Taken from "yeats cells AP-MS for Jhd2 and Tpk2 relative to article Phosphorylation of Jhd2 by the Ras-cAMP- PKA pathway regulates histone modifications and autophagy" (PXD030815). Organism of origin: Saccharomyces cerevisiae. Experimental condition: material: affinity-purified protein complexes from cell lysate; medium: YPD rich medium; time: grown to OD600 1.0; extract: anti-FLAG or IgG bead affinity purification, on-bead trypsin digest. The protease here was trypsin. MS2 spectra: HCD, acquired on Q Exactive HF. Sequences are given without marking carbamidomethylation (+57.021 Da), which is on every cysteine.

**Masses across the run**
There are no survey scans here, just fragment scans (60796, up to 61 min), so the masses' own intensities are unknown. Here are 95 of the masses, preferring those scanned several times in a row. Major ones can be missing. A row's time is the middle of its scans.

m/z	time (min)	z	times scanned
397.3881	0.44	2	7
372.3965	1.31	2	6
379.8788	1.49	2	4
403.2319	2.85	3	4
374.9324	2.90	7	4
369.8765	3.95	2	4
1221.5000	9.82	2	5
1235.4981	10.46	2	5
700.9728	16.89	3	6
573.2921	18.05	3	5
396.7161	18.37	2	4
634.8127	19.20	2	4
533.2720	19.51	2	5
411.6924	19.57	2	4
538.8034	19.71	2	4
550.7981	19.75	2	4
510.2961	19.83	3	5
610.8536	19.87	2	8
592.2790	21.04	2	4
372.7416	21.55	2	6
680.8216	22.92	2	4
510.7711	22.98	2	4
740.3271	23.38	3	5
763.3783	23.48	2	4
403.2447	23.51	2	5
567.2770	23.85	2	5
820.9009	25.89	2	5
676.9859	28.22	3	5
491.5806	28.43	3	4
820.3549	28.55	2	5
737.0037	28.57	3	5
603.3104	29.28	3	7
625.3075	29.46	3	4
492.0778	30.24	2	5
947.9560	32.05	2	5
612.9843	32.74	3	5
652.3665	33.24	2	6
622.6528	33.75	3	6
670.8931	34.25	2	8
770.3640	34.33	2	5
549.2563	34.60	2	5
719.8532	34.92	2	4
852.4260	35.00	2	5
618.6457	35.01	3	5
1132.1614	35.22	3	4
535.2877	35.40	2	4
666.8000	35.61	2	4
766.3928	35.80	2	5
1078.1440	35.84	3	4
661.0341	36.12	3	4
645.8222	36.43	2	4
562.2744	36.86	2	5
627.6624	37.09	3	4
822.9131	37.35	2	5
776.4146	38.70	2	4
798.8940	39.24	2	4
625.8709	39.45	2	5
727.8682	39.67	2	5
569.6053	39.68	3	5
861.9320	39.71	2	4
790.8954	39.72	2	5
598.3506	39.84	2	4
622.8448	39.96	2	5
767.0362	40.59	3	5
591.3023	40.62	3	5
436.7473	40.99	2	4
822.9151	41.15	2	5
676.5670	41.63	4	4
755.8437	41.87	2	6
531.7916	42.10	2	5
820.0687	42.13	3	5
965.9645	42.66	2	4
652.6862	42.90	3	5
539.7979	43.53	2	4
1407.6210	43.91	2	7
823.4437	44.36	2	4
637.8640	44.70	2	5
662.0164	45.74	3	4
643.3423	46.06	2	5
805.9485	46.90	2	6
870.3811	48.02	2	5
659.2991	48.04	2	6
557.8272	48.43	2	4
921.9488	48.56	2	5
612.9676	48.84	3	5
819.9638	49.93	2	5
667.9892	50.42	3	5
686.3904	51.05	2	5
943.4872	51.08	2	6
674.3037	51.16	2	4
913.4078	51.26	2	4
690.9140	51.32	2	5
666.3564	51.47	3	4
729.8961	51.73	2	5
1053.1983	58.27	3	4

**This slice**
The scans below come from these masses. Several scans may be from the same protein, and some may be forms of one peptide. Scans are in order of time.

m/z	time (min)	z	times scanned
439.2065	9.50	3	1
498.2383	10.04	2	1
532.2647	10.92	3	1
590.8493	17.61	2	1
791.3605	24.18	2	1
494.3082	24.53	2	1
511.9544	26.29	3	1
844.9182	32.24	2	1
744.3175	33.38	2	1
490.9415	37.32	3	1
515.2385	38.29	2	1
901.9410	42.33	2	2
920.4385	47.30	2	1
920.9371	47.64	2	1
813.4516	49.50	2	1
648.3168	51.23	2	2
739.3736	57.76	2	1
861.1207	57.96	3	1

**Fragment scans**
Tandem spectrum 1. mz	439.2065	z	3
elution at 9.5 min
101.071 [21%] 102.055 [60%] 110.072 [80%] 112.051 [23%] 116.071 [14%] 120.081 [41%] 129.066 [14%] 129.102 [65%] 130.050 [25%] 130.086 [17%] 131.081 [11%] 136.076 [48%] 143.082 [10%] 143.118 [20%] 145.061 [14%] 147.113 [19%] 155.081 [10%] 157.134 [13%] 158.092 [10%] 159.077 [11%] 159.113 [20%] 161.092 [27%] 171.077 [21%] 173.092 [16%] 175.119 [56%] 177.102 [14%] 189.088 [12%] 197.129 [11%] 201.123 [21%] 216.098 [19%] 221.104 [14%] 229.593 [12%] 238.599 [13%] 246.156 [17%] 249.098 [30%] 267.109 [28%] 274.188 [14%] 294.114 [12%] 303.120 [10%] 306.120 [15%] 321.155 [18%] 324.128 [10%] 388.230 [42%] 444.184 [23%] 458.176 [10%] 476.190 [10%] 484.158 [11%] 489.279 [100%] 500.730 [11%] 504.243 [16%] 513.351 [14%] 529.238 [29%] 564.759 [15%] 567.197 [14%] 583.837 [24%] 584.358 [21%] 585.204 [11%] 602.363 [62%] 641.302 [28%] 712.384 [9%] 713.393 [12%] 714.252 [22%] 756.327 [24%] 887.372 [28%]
Assignment: EHGCTELTNVR
ID confidence: 0.99
From: U3 small nucleolar RNA-associated protein 10 (UTP10, P42945)
What each peak is:
- a(1), 102.055
- imm. H, 110.072
- y(1)-NH3, 158.092
- y(1), 175.119
- int. TN, 216.098
- b(2)-H2O, 249.098
- b(2), 267.109
- y(2), 274.188
- b(3)-H2O, 306.120
- b(3), 324.128
- y(3), 388.230
- b(4), 484.158
- y(4), 489.279
- b(5)-H2O, 567.197
- b(5), 585.204
- y(5), 602.363
- y(6)-H2O, 713.393
- b(6), 714.252

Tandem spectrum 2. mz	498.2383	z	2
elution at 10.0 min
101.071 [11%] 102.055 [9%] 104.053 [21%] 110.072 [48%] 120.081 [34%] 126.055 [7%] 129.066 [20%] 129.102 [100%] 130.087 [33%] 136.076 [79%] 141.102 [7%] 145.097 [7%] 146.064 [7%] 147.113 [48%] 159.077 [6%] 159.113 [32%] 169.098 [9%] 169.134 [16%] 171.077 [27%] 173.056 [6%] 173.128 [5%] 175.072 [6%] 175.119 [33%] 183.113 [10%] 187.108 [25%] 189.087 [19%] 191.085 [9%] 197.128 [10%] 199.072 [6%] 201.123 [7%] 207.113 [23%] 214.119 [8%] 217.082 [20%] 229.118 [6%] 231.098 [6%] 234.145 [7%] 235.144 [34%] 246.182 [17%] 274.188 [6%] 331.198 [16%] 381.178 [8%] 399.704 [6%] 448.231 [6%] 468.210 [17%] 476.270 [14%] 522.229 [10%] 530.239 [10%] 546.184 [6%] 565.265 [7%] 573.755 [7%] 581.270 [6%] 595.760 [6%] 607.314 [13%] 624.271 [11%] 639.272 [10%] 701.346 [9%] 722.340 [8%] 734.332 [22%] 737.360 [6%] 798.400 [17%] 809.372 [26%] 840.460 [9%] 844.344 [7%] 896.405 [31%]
Assignment: VSSDMTEVK
ID confidence: 0.99
From: U3 small nucleolar RNA-associated protein 10 (UTP10, P42945)
What each peak is:
- imm. E, 102.055
- imm. M, 104.053
- y(1)-H2O, 129.102
- y(1)-NH3, 130.087
- y(1), 147.113
- a(2), 159.113
- b(2)-H2O, 169.098
- b(2), 187.108
- y(2), 246.182
- y(4), 476.270
- y(5), 607.314
- y(6), 722.340
- y(7), 809.372
- y(8), 896.405

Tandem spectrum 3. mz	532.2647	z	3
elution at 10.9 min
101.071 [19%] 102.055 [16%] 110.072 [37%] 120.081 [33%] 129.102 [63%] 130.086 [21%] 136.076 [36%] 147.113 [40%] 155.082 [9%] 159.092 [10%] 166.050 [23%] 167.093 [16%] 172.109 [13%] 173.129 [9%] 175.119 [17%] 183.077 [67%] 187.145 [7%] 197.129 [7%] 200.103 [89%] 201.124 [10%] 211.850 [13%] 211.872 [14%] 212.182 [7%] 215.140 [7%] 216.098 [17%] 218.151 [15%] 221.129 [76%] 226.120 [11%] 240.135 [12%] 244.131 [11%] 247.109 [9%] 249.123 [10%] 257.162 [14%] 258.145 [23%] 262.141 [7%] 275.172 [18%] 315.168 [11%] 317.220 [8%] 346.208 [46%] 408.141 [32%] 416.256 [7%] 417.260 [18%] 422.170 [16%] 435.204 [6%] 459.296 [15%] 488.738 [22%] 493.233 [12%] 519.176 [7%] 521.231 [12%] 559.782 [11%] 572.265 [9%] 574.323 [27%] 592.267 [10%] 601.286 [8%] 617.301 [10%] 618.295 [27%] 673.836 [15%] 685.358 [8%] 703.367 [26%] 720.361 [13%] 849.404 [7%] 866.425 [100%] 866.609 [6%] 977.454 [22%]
Assignment: TFLDKEDKPVCDK
ID confidence: 0.99
From: U3 small nucleolar RNA-associated protein 10 (UTP10, P42945)
What each peak is:
- imm. E, 102.055
- imm. F, 120.081
- y(1)-H2O, 129.102
- y(1)-NH3, 130.086
- y(1), 147.113
- a(2), 221.129
- y(2)-H2O, 244.131
- b(2), 249.123
- y(2), 262.141
- y(3), 422.170
- y(9)++, 559.782
- y(10)++, 617.301
- y(5), 618.295
- y(11)++, 673.836
- b(7), 849.404

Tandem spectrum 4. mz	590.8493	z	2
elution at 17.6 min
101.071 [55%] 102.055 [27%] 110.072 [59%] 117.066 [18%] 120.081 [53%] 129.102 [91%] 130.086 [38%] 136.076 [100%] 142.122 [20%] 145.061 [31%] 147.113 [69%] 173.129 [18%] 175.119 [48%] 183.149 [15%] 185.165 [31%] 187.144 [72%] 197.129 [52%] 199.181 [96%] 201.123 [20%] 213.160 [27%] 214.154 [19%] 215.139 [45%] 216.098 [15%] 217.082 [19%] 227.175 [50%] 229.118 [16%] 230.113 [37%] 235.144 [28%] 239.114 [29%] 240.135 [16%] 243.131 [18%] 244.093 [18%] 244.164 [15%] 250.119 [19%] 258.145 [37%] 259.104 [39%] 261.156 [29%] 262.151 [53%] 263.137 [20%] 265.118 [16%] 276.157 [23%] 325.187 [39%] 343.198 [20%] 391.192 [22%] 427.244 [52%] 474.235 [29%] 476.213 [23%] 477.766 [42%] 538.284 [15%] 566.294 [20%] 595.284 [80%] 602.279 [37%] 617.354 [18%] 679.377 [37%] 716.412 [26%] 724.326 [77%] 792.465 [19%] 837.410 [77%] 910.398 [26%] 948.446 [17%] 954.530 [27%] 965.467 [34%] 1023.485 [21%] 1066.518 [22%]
Assignment: ILTHVDLIEK
ID confidence: 0.99
From: DNA-directed RNA polymerases I, II, and III subunit RPABC5 (RPB10, P22139)
What each peak is:
- imm. E, 102.055
- imm. H, 110.072
- y(1)-H2O, 129.102
- y(1)-NH3, 130.086
- y(1), 147.113
- a(2), 199.181
- b(2), 227.175
- y(2)-H2O, 258.145
- y(2), 276.157
- y(7)++, 427.244
- y(8)++, 477.766
- y(5), 617.354
- b(6), 679.377
- y(6), 716.412
- b(7), 792.465
- y(8), 954.530

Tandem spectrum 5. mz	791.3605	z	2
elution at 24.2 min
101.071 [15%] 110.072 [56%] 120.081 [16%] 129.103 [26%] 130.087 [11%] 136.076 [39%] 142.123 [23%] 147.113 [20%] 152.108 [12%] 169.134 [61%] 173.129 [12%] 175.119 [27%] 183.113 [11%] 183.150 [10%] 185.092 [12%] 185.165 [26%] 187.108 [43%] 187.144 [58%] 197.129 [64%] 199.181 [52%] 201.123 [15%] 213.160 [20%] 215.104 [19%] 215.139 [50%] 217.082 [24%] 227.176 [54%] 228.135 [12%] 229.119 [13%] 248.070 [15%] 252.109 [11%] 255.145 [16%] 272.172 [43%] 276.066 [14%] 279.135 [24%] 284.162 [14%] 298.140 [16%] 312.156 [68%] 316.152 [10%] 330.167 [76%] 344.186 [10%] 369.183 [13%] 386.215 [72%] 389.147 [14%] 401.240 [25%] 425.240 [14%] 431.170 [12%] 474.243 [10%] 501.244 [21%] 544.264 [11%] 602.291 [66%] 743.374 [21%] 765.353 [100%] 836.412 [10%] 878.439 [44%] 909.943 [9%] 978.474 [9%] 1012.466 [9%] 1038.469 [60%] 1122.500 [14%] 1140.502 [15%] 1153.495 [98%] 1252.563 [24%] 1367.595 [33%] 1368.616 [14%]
Assignment: LTDVDCLYTDNPR
ID confidence: 0.99
From: Glutamate 5-kinase (PRO1, P32264) (or a close relative)
What each peak is:
- imm. Y, 136.076
- y(1), 175.119
- int. DV-CO, 187.108
- a(2), 187.144
- b(2)-H2O, 197.129
- int. DV, 215.104
- b(2), 215.139
- int. TD, 217.082
- int. DC-CO, 248.070
- y(2)-NH3, 255.145
- y(2), 272.172
- int. DC, 276.066
- int. TDV-H2O, 298.140
- b(3)-H2O, 312.156
- int. TDV, 316.152
- b(3), 330.167
- y(3), 386.215
- int. DCL, 389.147
- y(4), 501.244
- b(5), 544.264
- y(5), 602.291
- y(6), 765.353
- y(7), 878.439
- y(8), 1038.469
- y(9), 1153.495
- y(10), 1252.563
- y(11), 1367.595

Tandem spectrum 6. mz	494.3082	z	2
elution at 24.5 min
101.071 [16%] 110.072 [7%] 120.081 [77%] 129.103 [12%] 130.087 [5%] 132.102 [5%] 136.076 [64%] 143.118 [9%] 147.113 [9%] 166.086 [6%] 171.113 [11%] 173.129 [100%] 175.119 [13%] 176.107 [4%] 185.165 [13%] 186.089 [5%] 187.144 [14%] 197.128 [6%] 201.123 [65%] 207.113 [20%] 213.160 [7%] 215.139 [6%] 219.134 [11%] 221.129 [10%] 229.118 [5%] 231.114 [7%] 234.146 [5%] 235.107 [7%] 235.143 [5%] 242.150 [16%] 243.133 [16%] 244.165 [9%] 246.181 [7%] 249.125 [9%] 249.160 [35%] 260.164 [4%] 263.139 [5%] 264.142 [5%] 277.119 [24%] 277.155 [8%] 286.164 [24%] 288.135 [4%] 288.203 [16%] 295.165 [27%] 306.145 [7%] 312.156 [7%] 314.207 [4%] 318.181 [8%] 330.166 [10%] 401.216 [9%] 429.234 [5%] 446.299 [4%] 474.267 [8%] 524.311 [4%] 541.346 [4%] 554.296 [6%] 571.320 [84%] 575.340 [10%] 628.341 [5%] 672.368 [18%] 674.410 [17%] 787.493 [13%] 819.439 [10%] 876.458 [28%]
Assignment: SLIVETVVK
ID confidence: 0.99
From: Glutamate 5-kinase (PRO1, P32264)
What each peak is:
- y(1)-H2O, 129.103
- y(1)-NH3, 130.087
- y(1), 147.113
- a(2), 173.129
- b(2), 201.123
- y(4)-NH3++, 215.139
- y(2), 246.181
- int. VET-H2O, 312.156
- b(3), 314.207
- int. VET, 330.166
- int. VETV, 429.234
- y(4), 446.299
- b(5)-H2O, 524.311
- y(5), 575.340
- y(6), 674.410
- y(7), 787.493

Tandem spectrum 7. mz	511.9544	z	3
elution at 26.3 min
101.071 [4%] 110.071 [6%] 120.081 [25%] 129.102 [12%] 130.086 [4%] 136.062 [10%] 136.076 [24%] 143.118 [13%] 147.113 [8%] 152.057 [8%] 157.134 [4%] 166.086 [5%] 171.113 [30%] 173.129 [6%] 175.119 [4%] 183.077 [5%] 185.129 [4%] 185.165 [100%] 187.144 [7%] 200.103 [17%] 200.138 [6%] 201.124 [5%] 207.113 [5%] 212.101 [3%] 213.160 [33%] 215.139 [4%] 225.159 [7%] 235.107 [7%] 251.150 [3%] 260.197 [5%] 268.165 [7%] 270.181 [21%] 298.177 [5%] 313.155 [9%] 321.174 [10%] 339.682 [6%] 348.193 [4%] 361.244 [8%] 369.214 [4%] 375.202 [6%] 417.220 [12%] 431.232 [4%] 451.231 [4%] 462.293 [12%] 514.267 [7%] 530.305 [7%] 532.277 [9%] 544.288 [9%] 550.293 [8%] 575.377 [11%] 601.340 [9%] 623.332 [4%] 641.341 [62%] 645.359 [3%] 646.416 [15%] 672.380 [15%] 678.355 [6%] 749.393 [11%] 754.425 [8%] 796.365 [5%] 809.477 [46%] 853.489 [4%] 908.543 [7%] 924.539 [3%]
Assignment: HLAEVQAIAAIGQGR
ID confidence: 0.90
From: Glutamate 5-kinase (PRO1, P32264)
What each peak is:
- imm. Q, 101.071
- imm. H, 110.071
- y(1), 175.119
- b(2), 251.150
- b(6)++, 339.682
- b(7)++, 375.202
- y(4), 417.220
- b(4), 451.231
- y(5), 530.305
- b(5), 550.293
- y(6), 601.340
- y(7), 672.380
- b(6), 678.355
- b(7), 749.393

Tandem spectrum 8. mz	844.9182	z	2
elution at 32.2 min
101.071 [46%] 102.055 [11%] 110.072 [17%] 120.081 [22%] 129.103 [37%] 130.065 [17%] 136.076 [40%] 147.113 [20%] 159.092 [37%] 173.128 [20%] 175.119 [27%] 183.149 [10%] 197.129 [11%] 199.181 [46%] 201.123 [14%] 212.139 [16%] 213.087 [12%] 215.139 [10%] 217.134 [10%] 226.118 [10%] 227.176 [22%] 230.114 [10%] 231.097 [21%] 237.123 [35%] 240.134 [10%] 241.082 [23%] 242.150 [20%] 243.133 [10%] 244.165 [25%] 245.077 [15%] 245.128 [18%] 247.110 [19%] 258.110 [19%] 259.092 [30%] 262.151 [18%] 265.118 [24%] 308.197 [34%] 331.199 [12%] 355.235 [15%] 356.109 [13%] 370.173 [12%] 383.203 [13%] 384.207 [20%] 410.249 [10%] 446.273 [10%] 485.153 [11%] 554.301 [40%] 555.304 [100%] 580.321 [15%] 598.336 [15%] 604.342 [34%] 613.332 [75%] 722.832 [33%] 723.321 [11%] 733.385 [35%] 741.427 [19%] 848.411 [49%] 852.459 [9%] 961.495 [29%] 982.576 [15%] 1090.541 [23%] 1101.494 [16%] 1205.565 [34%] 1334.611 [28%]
Assignment: LLQEDELDEGTALSR
ID confidence: 0.99
From: DNA-directed RNA polymerases I, II, and III subunit RPABC5 (RPB10, P22139)
What each peak is:
- imm. Q, 101.071
- imm. E, 102.055
- y(1), 175.119
- a(2), 199.181
- b(2), 227.176
- int. GTA, 230.114
- y(2)-NH3, 245.128
- y(2), 262.151
- b(3), 355.235
- y(4), 446.273
- y(6), 604.342
- y(13)-H2O++, 722.832
- y(13)-NH3++, 723.321
- y(7), 733.385
- y(8), 848.411
- y(9), 961.495
- y(10), 1090.541
- y(11), 1205.565
- y(12), 1334.611

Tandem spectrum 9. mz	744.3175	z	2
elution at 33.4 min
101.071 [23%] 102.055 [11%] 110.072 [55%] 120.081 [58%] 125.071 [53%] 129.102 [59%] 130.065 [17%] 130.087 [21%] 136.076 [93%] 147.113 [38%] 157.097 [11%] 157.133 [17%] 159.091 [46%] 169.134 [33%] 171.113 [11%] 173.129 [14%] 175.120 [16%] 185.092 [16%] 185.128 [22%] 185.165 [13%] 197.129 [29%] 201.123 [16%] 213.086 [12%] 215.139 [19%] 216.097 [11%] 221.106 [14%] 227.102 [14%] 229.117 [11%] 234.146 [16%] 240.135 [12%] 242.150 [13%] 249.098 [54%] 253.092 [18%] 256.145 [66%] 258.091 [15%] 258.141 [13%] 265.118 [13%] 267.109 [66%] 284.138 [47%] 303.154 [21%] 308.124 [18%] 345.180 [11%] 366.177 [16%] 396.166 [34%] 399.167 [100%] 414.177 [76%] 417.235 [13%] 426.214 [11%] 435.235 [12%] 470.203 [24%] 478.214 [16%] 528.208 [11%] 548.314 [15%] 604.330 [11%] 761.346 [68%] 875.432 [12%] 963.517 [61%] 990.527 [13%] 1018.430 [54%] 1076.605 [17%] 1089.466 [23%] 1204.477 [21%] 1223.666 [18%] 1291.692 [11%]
Assignment: PWDAPCPWDESK
ID confidence: 0.99
From: Bifunctional purine biosynthetic protein ADE5,7 (ADE57, P07244)
What each peak is:
- imm. E, 102.055
- y(1)-H2O, 129.102
- y(1)-NH3, 130.087
- y(1), 147.113
- imm. W, 159.091
- y(2), 234.146
- a(2), 256.145
- b(2), 284.138
- y(3)-H2O, 345.180
- b(3), 399.167
- b(4), 470.203
- y(4), 478.214
- int. PWDE, 528.208
- y(6), 761.346
- y(8), 1018.430
- y(9), 1089.466

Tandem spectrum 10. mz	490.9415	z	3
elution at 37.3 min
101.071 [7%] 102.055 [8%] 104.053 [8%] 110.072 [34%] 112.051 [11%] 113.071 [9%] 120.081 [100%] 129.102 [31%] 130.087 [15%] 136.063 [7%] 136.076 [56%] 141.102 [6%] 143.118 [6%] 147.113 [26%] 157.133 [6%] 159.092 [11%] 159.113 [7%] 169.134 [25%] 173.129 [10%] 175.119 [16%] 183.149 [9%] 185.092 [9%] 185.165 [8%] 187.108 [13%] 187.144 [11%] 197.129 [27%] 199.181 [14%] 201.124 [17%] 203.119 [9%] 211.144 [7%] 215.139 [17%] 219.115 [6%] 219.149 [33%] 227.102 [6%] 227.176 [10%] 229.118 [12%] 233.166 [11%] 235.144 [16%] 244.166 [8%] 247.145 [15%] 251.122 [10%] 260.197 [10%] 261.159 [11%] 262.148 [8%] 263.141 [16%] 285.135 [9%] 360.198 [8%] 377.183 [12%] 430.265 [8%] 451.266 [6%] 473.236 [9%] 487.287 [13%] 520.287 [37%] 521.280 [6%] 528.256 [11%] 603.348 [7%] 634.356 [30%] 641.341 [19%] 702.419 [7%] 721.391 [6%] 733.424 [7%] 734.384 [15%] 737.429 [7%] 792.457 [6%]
Assignment: FHSVGIPVFGPSVK
ID confidence: 0.99
From: Bifunctional purine biosynthetic protein ADE5,7 (ADE57, P07244)
What each peak is:
- imm. H, 110.072
- imm. F, 120.081
- y(1)-H2O, 129.102
- y(1)-NH3, 130.087
- y(1), 147.113
- y(5)-H2O++, 235.144
- b(2), 285.135
- y(4), 430.265
- y(5), 487.287
- b(10)++, 521.280
- b(5), 528.256
- y(6), 634.356
- b(6), 641.341
- y(7), 733.424

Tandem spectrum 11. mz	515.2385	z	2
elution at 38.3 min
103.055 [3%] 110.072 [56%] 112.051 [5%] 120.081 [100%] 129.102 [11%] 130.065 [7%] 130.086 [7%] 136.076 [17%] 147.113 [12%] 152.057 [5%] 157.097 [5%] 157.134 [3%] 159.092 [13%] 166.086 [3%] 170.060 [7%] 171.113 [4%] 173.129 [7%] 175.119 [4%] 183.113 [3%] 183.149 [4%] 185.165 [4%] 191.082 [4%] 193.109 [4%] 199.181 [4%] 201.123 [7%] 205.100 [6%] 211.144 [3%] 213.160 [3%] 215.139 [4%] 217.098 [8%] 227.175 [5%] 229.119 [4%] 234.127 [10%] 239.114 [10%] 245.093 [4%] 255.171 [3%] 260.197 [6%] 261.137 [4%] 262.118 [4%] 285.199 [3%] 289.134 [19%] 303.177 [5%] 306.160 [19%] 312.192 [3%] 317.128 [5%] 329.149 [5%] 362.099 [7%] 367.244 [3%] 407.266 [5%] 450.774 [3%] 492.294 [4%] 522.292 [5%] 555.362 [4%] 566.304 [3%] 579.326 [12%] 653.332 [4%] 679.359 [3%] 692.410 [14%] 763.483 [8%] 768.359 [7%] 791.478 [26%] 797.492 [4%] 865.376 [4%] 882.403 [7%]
Assignment: FNDMDFLK
ID confidence: 0.99
From: U3 small nucleolar RNA-associated protein 10 (UTP10, P42945)
What each peak is:
- imm. F, 120.081
- y(1)-H2O, 129.102
- y(1)-NH3, 130.086
- y(1), 147.113
- a(2), 234.127
- b(2)-NH3, 245.093
- y(2), 260.197
- b(2), 262.118
- int. DMD, 362.099
- y(3), 407.266
- y(4), 522.292
- y(5), 653.332
- y(6), 768.359
- y(7)-NH3, 865.376
- y(7), 882.403

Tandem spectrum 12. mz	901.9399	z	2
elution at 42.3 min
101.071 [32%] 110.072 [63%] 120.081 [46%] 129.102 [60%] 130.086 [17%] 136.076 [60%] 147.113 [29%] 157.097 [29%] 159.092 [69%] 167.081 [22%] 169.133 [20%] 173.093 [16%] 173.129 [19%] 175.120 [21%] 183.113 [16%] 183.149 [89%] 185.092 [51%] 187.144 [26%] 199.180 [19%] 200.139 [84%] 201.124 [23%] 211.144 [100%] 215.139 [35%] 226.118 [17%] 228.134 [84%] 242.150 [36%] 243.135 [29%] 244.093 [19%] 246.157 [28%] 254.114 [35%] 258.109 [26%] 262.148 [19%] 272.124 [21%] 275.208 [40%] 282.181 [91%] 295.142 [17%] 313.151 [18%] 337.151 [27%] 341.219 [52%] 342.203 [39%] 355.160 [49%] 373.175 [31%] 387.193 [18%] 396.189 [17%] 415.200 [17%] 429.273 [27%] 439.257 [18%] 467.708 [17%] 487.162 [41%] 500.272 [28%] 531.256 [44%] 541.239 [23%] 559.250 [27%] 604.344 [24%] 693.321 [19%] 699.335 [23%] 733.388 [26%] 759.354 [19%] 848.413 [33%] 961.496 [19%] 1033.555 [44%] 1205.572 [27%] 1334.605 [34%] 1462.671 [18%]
Against scan 8, this peptide measures about 114.04 Da heavier. Recurring here: scan 8's y(1), y(2), y(6), y(7), y(8), y(9), y(11) and y(12). Shifted by that mass: that scan's b(2) to 341.219 (b(3) here).
Assignment: NLLQEDELDEGTALSR
ID confidence: 0.99
From: DNA-directed RNA polymerases I, II, and III subunit RPABC5 (RPB10, P22139)
What each peak is:
- imm. Q, 101.071
- y(1), 175.120
- a(2), 200.139
- b(2), 228.134
- y(2), 262.148
- b(3), 341.219
- y(6), 604.344
- y(7), 733.388
- y(8), 848.413
- y(9), 961.496
- y(11), 1205.572
- y(12), 1334.605
- y(13), 1462.671

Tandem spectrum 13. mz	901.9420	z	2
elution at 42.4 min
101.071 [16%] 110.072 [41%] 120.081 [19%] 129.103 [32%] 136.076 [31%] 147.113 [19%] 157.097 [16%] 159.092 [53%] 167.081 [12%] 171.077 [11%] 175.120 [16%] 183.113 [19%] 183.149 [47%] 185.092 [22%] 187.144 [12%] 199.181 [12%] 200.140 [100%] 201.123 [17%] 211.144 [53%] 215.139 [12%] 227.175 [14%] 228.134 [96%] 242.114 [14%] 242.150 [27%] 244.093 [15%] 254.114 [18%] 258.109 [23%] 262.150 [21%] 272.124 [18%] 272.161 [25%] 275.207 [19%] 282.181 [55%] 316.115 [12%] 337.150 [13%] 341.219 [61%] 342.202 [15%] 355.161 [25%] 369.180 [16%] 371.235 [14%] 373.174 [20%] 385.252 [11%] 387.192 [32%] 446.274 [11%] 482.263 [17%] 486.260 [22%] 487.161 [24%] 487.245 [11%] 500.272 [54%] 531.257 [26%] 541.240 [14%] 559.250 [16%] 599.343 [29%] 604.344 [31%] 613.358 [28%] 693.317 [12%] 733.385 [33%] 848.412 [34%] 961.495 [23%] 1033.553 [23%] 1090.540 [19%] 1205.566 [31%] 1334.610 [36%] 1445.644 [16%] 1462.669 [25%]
Same precursor as scan 12 and at about the same time. Shared peaks include scan 12's y(2), y(6), y(7), y(8), y(9), y(11), y(12) and y(13).
Assignment: NLLQEDELDEGTALSR
ID confidence: 0.99
From: DNA-directed RNA polymerases I, II, and III subunit RPABC5 (RPB10, P22139)
What each peak is:
- imm. Q, 101.071
- y(1), 175.120
- a(2), 200.140
- b(2), 228.134
- y(2), 262.150
- int. ALS, 272.161
- b(3), 341.219
- y(4), 446.274
- y(6), 604.344
- y(7), 733.385
- y(8), 848.412
- y(9), 961.495
- y(10), 1090.540
- y(11), 1205.566
- y(12), 1334.610
- y(13)-NH3, 1445.644
- y(13), 1462.669

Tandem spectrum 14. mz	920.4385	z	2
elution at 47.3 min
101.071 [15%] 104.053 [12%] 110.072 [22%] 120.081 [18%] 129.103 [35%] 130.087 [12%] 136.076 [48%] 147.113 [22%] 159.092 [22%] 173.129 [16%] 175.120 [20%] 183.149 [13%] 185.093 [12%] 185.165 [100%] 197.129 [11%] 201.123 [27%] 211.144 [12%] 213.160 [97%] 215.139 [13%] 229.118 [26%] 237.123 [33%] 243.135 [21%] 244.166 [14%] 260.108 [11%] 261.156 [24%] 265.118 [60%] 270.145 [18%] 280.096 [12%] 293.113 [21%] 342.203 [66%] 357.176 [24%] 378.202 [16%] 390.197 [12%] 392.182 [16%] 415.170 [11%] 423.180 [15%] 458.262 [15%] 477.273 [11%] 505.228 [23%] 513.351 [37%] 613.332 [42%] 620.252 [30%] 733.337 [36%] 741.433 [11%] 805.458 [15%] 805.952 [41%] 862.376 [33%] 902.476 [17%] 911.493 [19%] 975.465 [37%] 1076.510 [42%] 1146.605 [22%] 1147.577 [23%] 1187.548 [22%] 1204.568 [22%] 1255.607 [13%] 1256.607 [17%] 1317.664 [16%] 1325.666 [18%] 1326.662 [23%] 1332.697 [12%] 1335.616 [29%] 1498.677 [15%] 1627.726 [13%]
Assignment: IVEYMQTLELDDENK
ID confidence: 0.99
From: Glutamate 5-kinase (PRO1, P32264)
What each peak is:
- imm. Q, 101.071
- imm. M, 104.053
- y(1)-H2O, 129.103
- y(1)-NH3, 130.087
- imm. Y, 136.076
- y(1), 147.113
- a(2), 185.165
- int. TL-H2O, 197.129
- int. VE-CO, 201.123
- b(2), 213.160
- int. TL, 215.139
- int. VE, 229.118
- int. LE, 243.135
- int. MQ, 260.108
- y(2), 261.156
- int. EY-CO, 265.118
- int. EY, 293.113
- b(3), 342.203
- y(3), 390.197
- int. VEY, 392.182
- y(7)-NH3++, 423.180
- y(4), 505.228
- y(5), 620.252
- y(6), 733.337
- y(7), 862.376
- y(8), 975.465
- y(9), 1076.510
- y(10)-NH3, 1187.548
- y(10), 1204.568
- y(11), 1335.616
- y(12), 1498.677
- y(13), 1627.726

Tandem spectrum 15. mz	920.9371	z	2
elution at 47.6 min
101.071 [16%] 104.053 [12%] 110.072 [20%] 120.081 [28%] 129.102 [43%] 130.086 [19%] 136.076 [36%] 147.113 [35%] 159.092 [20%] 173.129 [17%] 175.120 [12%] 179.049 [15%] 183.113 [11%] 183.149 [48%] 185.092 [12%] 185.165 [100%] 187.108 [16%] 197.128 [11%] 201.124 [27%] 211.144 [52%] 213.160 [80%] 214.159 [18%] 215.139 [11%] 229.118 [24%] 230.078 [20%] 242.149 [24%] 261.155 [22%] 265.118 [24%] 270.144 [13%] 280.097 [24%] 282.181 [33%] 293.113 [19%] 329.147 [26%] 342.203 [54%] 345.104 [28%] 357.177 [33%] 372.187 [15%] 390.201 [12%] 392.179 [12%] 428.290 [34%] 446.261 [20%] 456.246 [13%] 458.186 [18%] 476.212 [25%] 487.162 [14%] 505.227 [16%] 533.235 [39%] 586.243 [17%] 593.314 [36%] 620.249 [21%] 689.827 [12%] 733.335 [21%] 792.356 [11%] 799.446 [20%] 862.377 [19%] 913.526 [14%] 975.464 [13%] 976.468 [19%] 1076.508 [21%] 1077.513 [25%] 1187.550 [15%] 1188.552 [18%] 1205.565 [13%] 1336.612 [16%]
Assignment: IVEYMQTLELDDENK as its M+1 isotope
ID confidence: 0.50
Not ruled out: IVEYMQ[+0.9840]TLELDDENK 0.45
From: Glutamate 5-kinase (PRO1, P32264)
What each peak is for the leading candidate:
- imm. Q, 101.071
- imm. M, 104.053
- y(1)-H2O, 129.102
- y(1)-NH3, 130.086
- imm. Y, 136.076
- y(1), 147.113
- a(2), 185.165
- b(2), 213.160
- y(2), 261.155
- b(3), 342.203
- y(3)-H2O, 372.187
- y(3), 390.201
- int. VEY, 392.179
- y(4), 505.227
- y(5), 620.249
- y(6), 733.335
- y(7), 862.377
- y(8), 975.464
- y(8) isotope, 976.468
- y(9), 1076.508
- y(9) isotope, 1077.513
- y(10)-NH3, 1187.550
- y(10)-NH3 isotope, 1188.552

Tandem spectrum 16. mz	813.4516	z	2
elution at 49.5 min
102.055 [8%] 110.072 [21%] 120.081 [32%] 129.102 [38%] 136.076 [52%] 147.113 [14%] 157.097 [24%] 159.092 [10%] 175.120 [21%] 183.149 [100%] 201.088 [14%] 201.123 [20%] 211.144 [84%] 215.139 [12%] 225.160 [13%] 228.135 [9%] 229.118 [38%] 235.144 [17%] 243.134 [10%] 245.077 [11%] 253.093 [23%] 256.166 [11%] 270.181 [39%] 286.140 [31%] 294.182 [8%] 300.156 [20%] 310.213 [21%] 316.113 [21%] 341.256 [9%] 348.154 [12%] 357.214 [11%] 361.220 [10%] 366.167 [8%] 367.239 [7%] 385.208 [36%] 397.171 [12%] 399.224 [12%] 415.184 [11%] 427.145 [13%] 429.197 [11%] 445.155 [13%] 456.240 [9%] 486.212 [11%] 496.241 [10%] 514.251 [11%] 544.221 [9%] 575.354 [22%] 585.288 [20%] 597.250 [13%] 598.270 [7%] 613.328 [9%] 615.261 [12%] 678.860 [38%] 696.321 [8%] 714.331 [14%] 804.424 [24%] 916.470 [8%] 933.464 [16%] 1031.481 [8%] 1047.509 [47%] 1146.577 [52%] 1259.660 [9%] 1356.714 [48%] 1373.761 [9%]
Assignment: GVIPIVNENDTLSVR
ID confidence: 0.90
From: Glutamate 5-kinase (PRO1, P32264)
What each peak is:
- imm. E, 102.055
- a(2), 129.102
- b(2), 157.097
- y(1), 175.120
- b(3), 270.181
- int. VIP, 310.213
- y(3), 361.220
- y(5), 575.354
- y(12)++, 678.860
- y(7), 804.424
- y(8), 933.464
- y(9), 1047.509
- y(10), 1146.577
- y(11), 1259.660
- y(12), 1356.714

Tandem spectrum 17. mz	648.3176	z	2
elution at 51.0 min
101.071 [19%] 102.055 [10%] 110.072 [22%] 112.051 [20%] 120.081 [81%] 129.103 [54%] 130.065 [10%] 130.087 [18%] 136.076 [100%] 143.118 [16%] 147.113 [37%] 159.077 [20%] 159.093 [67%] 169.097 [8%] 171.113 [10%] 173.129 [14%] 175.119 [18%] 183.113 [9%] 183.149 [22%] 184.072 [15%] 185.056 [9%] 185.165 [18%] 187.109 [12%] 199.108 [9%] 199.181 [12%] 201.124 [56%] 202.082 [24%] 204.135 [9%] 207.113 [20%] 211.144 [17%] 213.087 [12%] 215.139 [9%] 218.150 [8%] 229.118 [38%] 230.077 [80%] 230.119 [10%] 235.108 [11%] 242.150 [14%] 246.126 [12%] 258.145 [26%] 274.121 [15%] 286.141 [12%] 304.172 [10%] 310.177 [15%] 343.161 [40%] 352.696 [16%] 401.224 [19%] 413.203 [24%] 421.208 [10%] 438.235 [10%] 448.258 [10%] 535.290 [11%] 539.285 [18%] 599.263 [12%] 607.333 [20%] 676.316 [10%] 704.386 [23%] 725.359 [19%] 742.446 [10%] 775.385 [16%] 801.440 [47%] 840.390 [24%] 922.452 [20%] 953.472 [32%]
Assignment: NDILDWTQYK
ID confidence: 0.99
From: Glutamate 5-kinase (PRO1, P32264)
What each peak is:
- imm. Q, 101.071
- y(1)-H2O, 129.103
- y(1)-NH3, 130.087
- imm. Y, 136.076
- y(1), 147.113
- imm. W, 159.093
- a(2), 202.082
- b(2), 230.077
- y(2), 310.177
- b(3), 343.161
- y(3)-NH3, 421.208
- y(3), 438.235
- y(4), 539.285
- y(5), 725.359
- y(6), 840.390
- y(7), 953.472

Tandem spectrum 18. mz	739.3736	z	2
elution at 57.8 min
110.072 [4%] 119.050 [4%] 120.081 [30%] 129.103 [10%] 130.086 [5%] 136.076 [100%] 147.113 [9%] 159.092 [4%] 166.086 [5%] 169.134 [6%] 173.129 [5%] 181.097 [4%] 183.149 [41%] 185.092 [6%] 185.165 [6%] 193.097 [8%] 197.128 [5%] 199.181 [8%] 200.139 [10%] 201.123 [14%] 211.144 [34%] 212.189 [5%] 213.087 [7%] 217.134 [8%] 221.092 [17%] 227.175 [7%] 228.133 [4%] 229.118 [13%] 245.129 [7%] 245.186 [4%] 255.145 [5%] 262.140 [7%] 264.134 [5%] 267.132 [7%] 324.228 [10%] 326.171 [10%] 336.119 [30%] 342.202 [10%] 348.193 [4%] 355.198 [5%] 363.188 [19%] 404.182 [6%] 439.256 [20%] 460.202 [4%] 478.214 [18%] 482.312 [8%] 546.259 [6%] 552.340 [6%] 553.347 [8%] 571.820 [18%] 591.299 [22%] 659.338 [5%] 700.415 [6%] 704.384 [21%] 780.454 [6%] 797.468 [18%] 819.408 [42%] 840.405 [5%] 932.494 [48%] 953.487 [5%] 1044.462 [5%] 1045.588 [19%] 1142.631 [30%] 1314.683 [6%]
Assignment: YGDPLLDILDTDK
ID confidence: 0.99
From: Phosphatase PSR1 (PSR1, Q07800)
What each peak is:
- y(1)-H2O, 129.103
- y(1)-NH3, 130.086
- imm. Y, 136.076
- y(1), 147.113
- int. PL-CO, 183.149
- int. DP-CO, 185.092
- a(2), 193.097
- int. LL-CO, 199.181
- int. LD-CO, 201.123
- int. PL, 211.144
- int. DP, 213.087
- b(2), 221.092
- int. LL, 227.175
- int. LD, 229.118
- y(2), 262.140
- int. PLL, 324.228
- int. DPL, 326.171
- b(3), 336.119
- int. LLD, 342.202
- y(3), 363.188
- int. DPLL, 439.256
- y(4)-H2O, 460.202
- y(4), 478.214
- b(5), 546.259
- int. PLLDI, 552.340
- y(10)++, 571.820
- y(5), 591.299
- b(6), 659.338
- y(6), 704.384
- y(7), 819.408
- y(8), 932.494
- y(10), 1142.631
- y(12), 1314.683

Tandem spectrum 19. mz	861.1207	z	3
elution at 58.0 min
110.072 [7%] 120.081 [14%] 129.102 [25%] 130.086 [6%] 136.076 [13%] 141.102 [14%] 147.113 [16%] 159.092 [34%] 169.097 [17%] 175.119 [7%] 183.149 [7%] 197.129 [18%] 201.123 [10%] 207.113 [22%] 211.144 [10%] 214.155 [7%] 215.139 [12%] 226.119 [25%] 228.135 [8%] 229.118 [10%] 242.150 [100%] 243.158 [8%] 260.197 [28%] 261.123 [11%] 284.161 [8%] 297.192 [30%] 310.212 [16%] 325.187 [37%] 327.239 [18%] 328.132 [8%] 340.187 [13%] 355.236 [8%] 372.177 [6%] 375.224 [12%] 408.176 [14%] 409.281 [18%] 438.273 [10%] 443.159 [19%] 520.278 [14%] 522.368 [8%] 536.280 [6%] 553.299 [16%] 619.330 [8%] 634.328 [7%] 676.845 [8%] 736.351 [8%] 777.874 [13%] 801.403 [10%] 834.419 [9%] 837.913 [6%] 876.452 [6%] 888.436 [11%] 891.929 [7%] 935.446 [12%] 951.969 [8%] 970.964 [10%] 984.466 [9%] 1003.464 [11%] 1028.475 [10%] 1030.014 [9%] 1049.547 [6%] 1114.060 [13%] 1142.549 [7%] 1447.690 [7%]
Assignment: AGLLPAGVIDVQGTFHELECVDIK
ID confidence: 0.90
From: Glutamate 5-kinase (PRO1, P32264)
What each peak is:
- imm. H, 110.072
- imm. F, 120.081
- y(1)-H2O, 129.102
- y(1)-NH3, 130.086
- y(1), 147.113
- a(3), 214.155
- int. PAG, 226.119
- int. AGV, 228.135
- b(3), 242.150
- y(2), 260.197
- int. PAGV, 325.187
- a(4), 327.239
- b(4), 355.236
- int. ELE, 372.177
- y(3), 375.224
- int. PAGVI, 438.273
- int. PAGVID, 553.299
- y(5), 634.328
- y(14)++, 837.913
- y(7), 876.452
- y(16)++, 951.969
- y(18)++, 1030.014
- y(20)++, 1114.060
- y(9), 1142.549
- y(12), 1447.690

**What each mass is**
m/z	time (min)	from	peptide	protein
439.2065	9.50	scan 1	EHGCTELTNVR	UTP10
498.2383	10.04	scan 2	VSSDMTEVK	UTP10
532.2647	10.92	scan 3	TFLDKEDKPVCDK	UTP10
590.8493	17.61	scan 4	ILTHVDLIEK	RPB10
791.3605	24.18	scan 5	LTDVDCLYTDNPR	PRO1 (or a close relative)
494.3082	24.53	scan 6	SLIVETVVK	PRO1
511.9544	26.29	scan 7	HLAEVQAIAAIGQGR	PRO1
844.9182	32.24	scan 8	LLQEDELDEGTALSR	RPB10
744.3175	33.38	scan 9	PWDAPCPWDESK	ADE57
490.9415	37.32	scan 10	FHSVGIPVFGPSVK	ADE57
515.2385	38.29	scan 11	FNDMDFLK	UTP10
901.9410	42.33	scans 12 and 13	NLLQEDELDEGTALSR	RPB10
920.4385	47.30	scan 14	IVEYMQTLELDDENK	PRO1
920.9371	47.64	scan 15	IVEYMQTLELDDENK as its M+1 isotope (uncertain)	PRO1
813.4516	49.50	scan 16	GVIPIVNENDTLSVR	PRO1
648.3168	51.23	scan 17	NDILDWTQYK	PRO1
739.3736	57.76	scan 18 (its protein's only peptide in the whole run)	YGDPLLDILDTDK	PSR1 (rests on one peptide)
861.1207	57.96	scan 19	AGLLPAGVIDVQGTFHELECVDIK	PRO1

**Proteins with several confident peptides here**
- Scans 1, 2, 3 and 11: 4 peptides of U3 small nucleolar RNA-associated protein 10 (UTP10, P42945). These scans cover residues 183-190, 334-346, 911-921 and 1340-1348 of its 1769 residues.
- Scans 4, 8, 12 and 13: 3 peptides of DNA-directed RNA polymerases I, II, and III subunit RPABC5 (RPB10, P22139). These scans cover residues 23-38 and 50-59 of its 70 residues.
- Scans 5, 6, 7, 14, 15, 16, 17 and 19: 7 peptides of Glutamate 5-kinase (PRO1, P32264). These scans cover residues 35-43, 74-88, 112-121, 134-148, 174-186, 253-267 and 340-363 of its 428 residues. 1 of the peptides could also come from a close relative.
- Scans 9 and 10: 2 peptides of Bifunctional purine biosynthetic protein ADE5,7 (ADE57, P07244). These scans cover residues 89-102 and 655-666 of its 802 residues.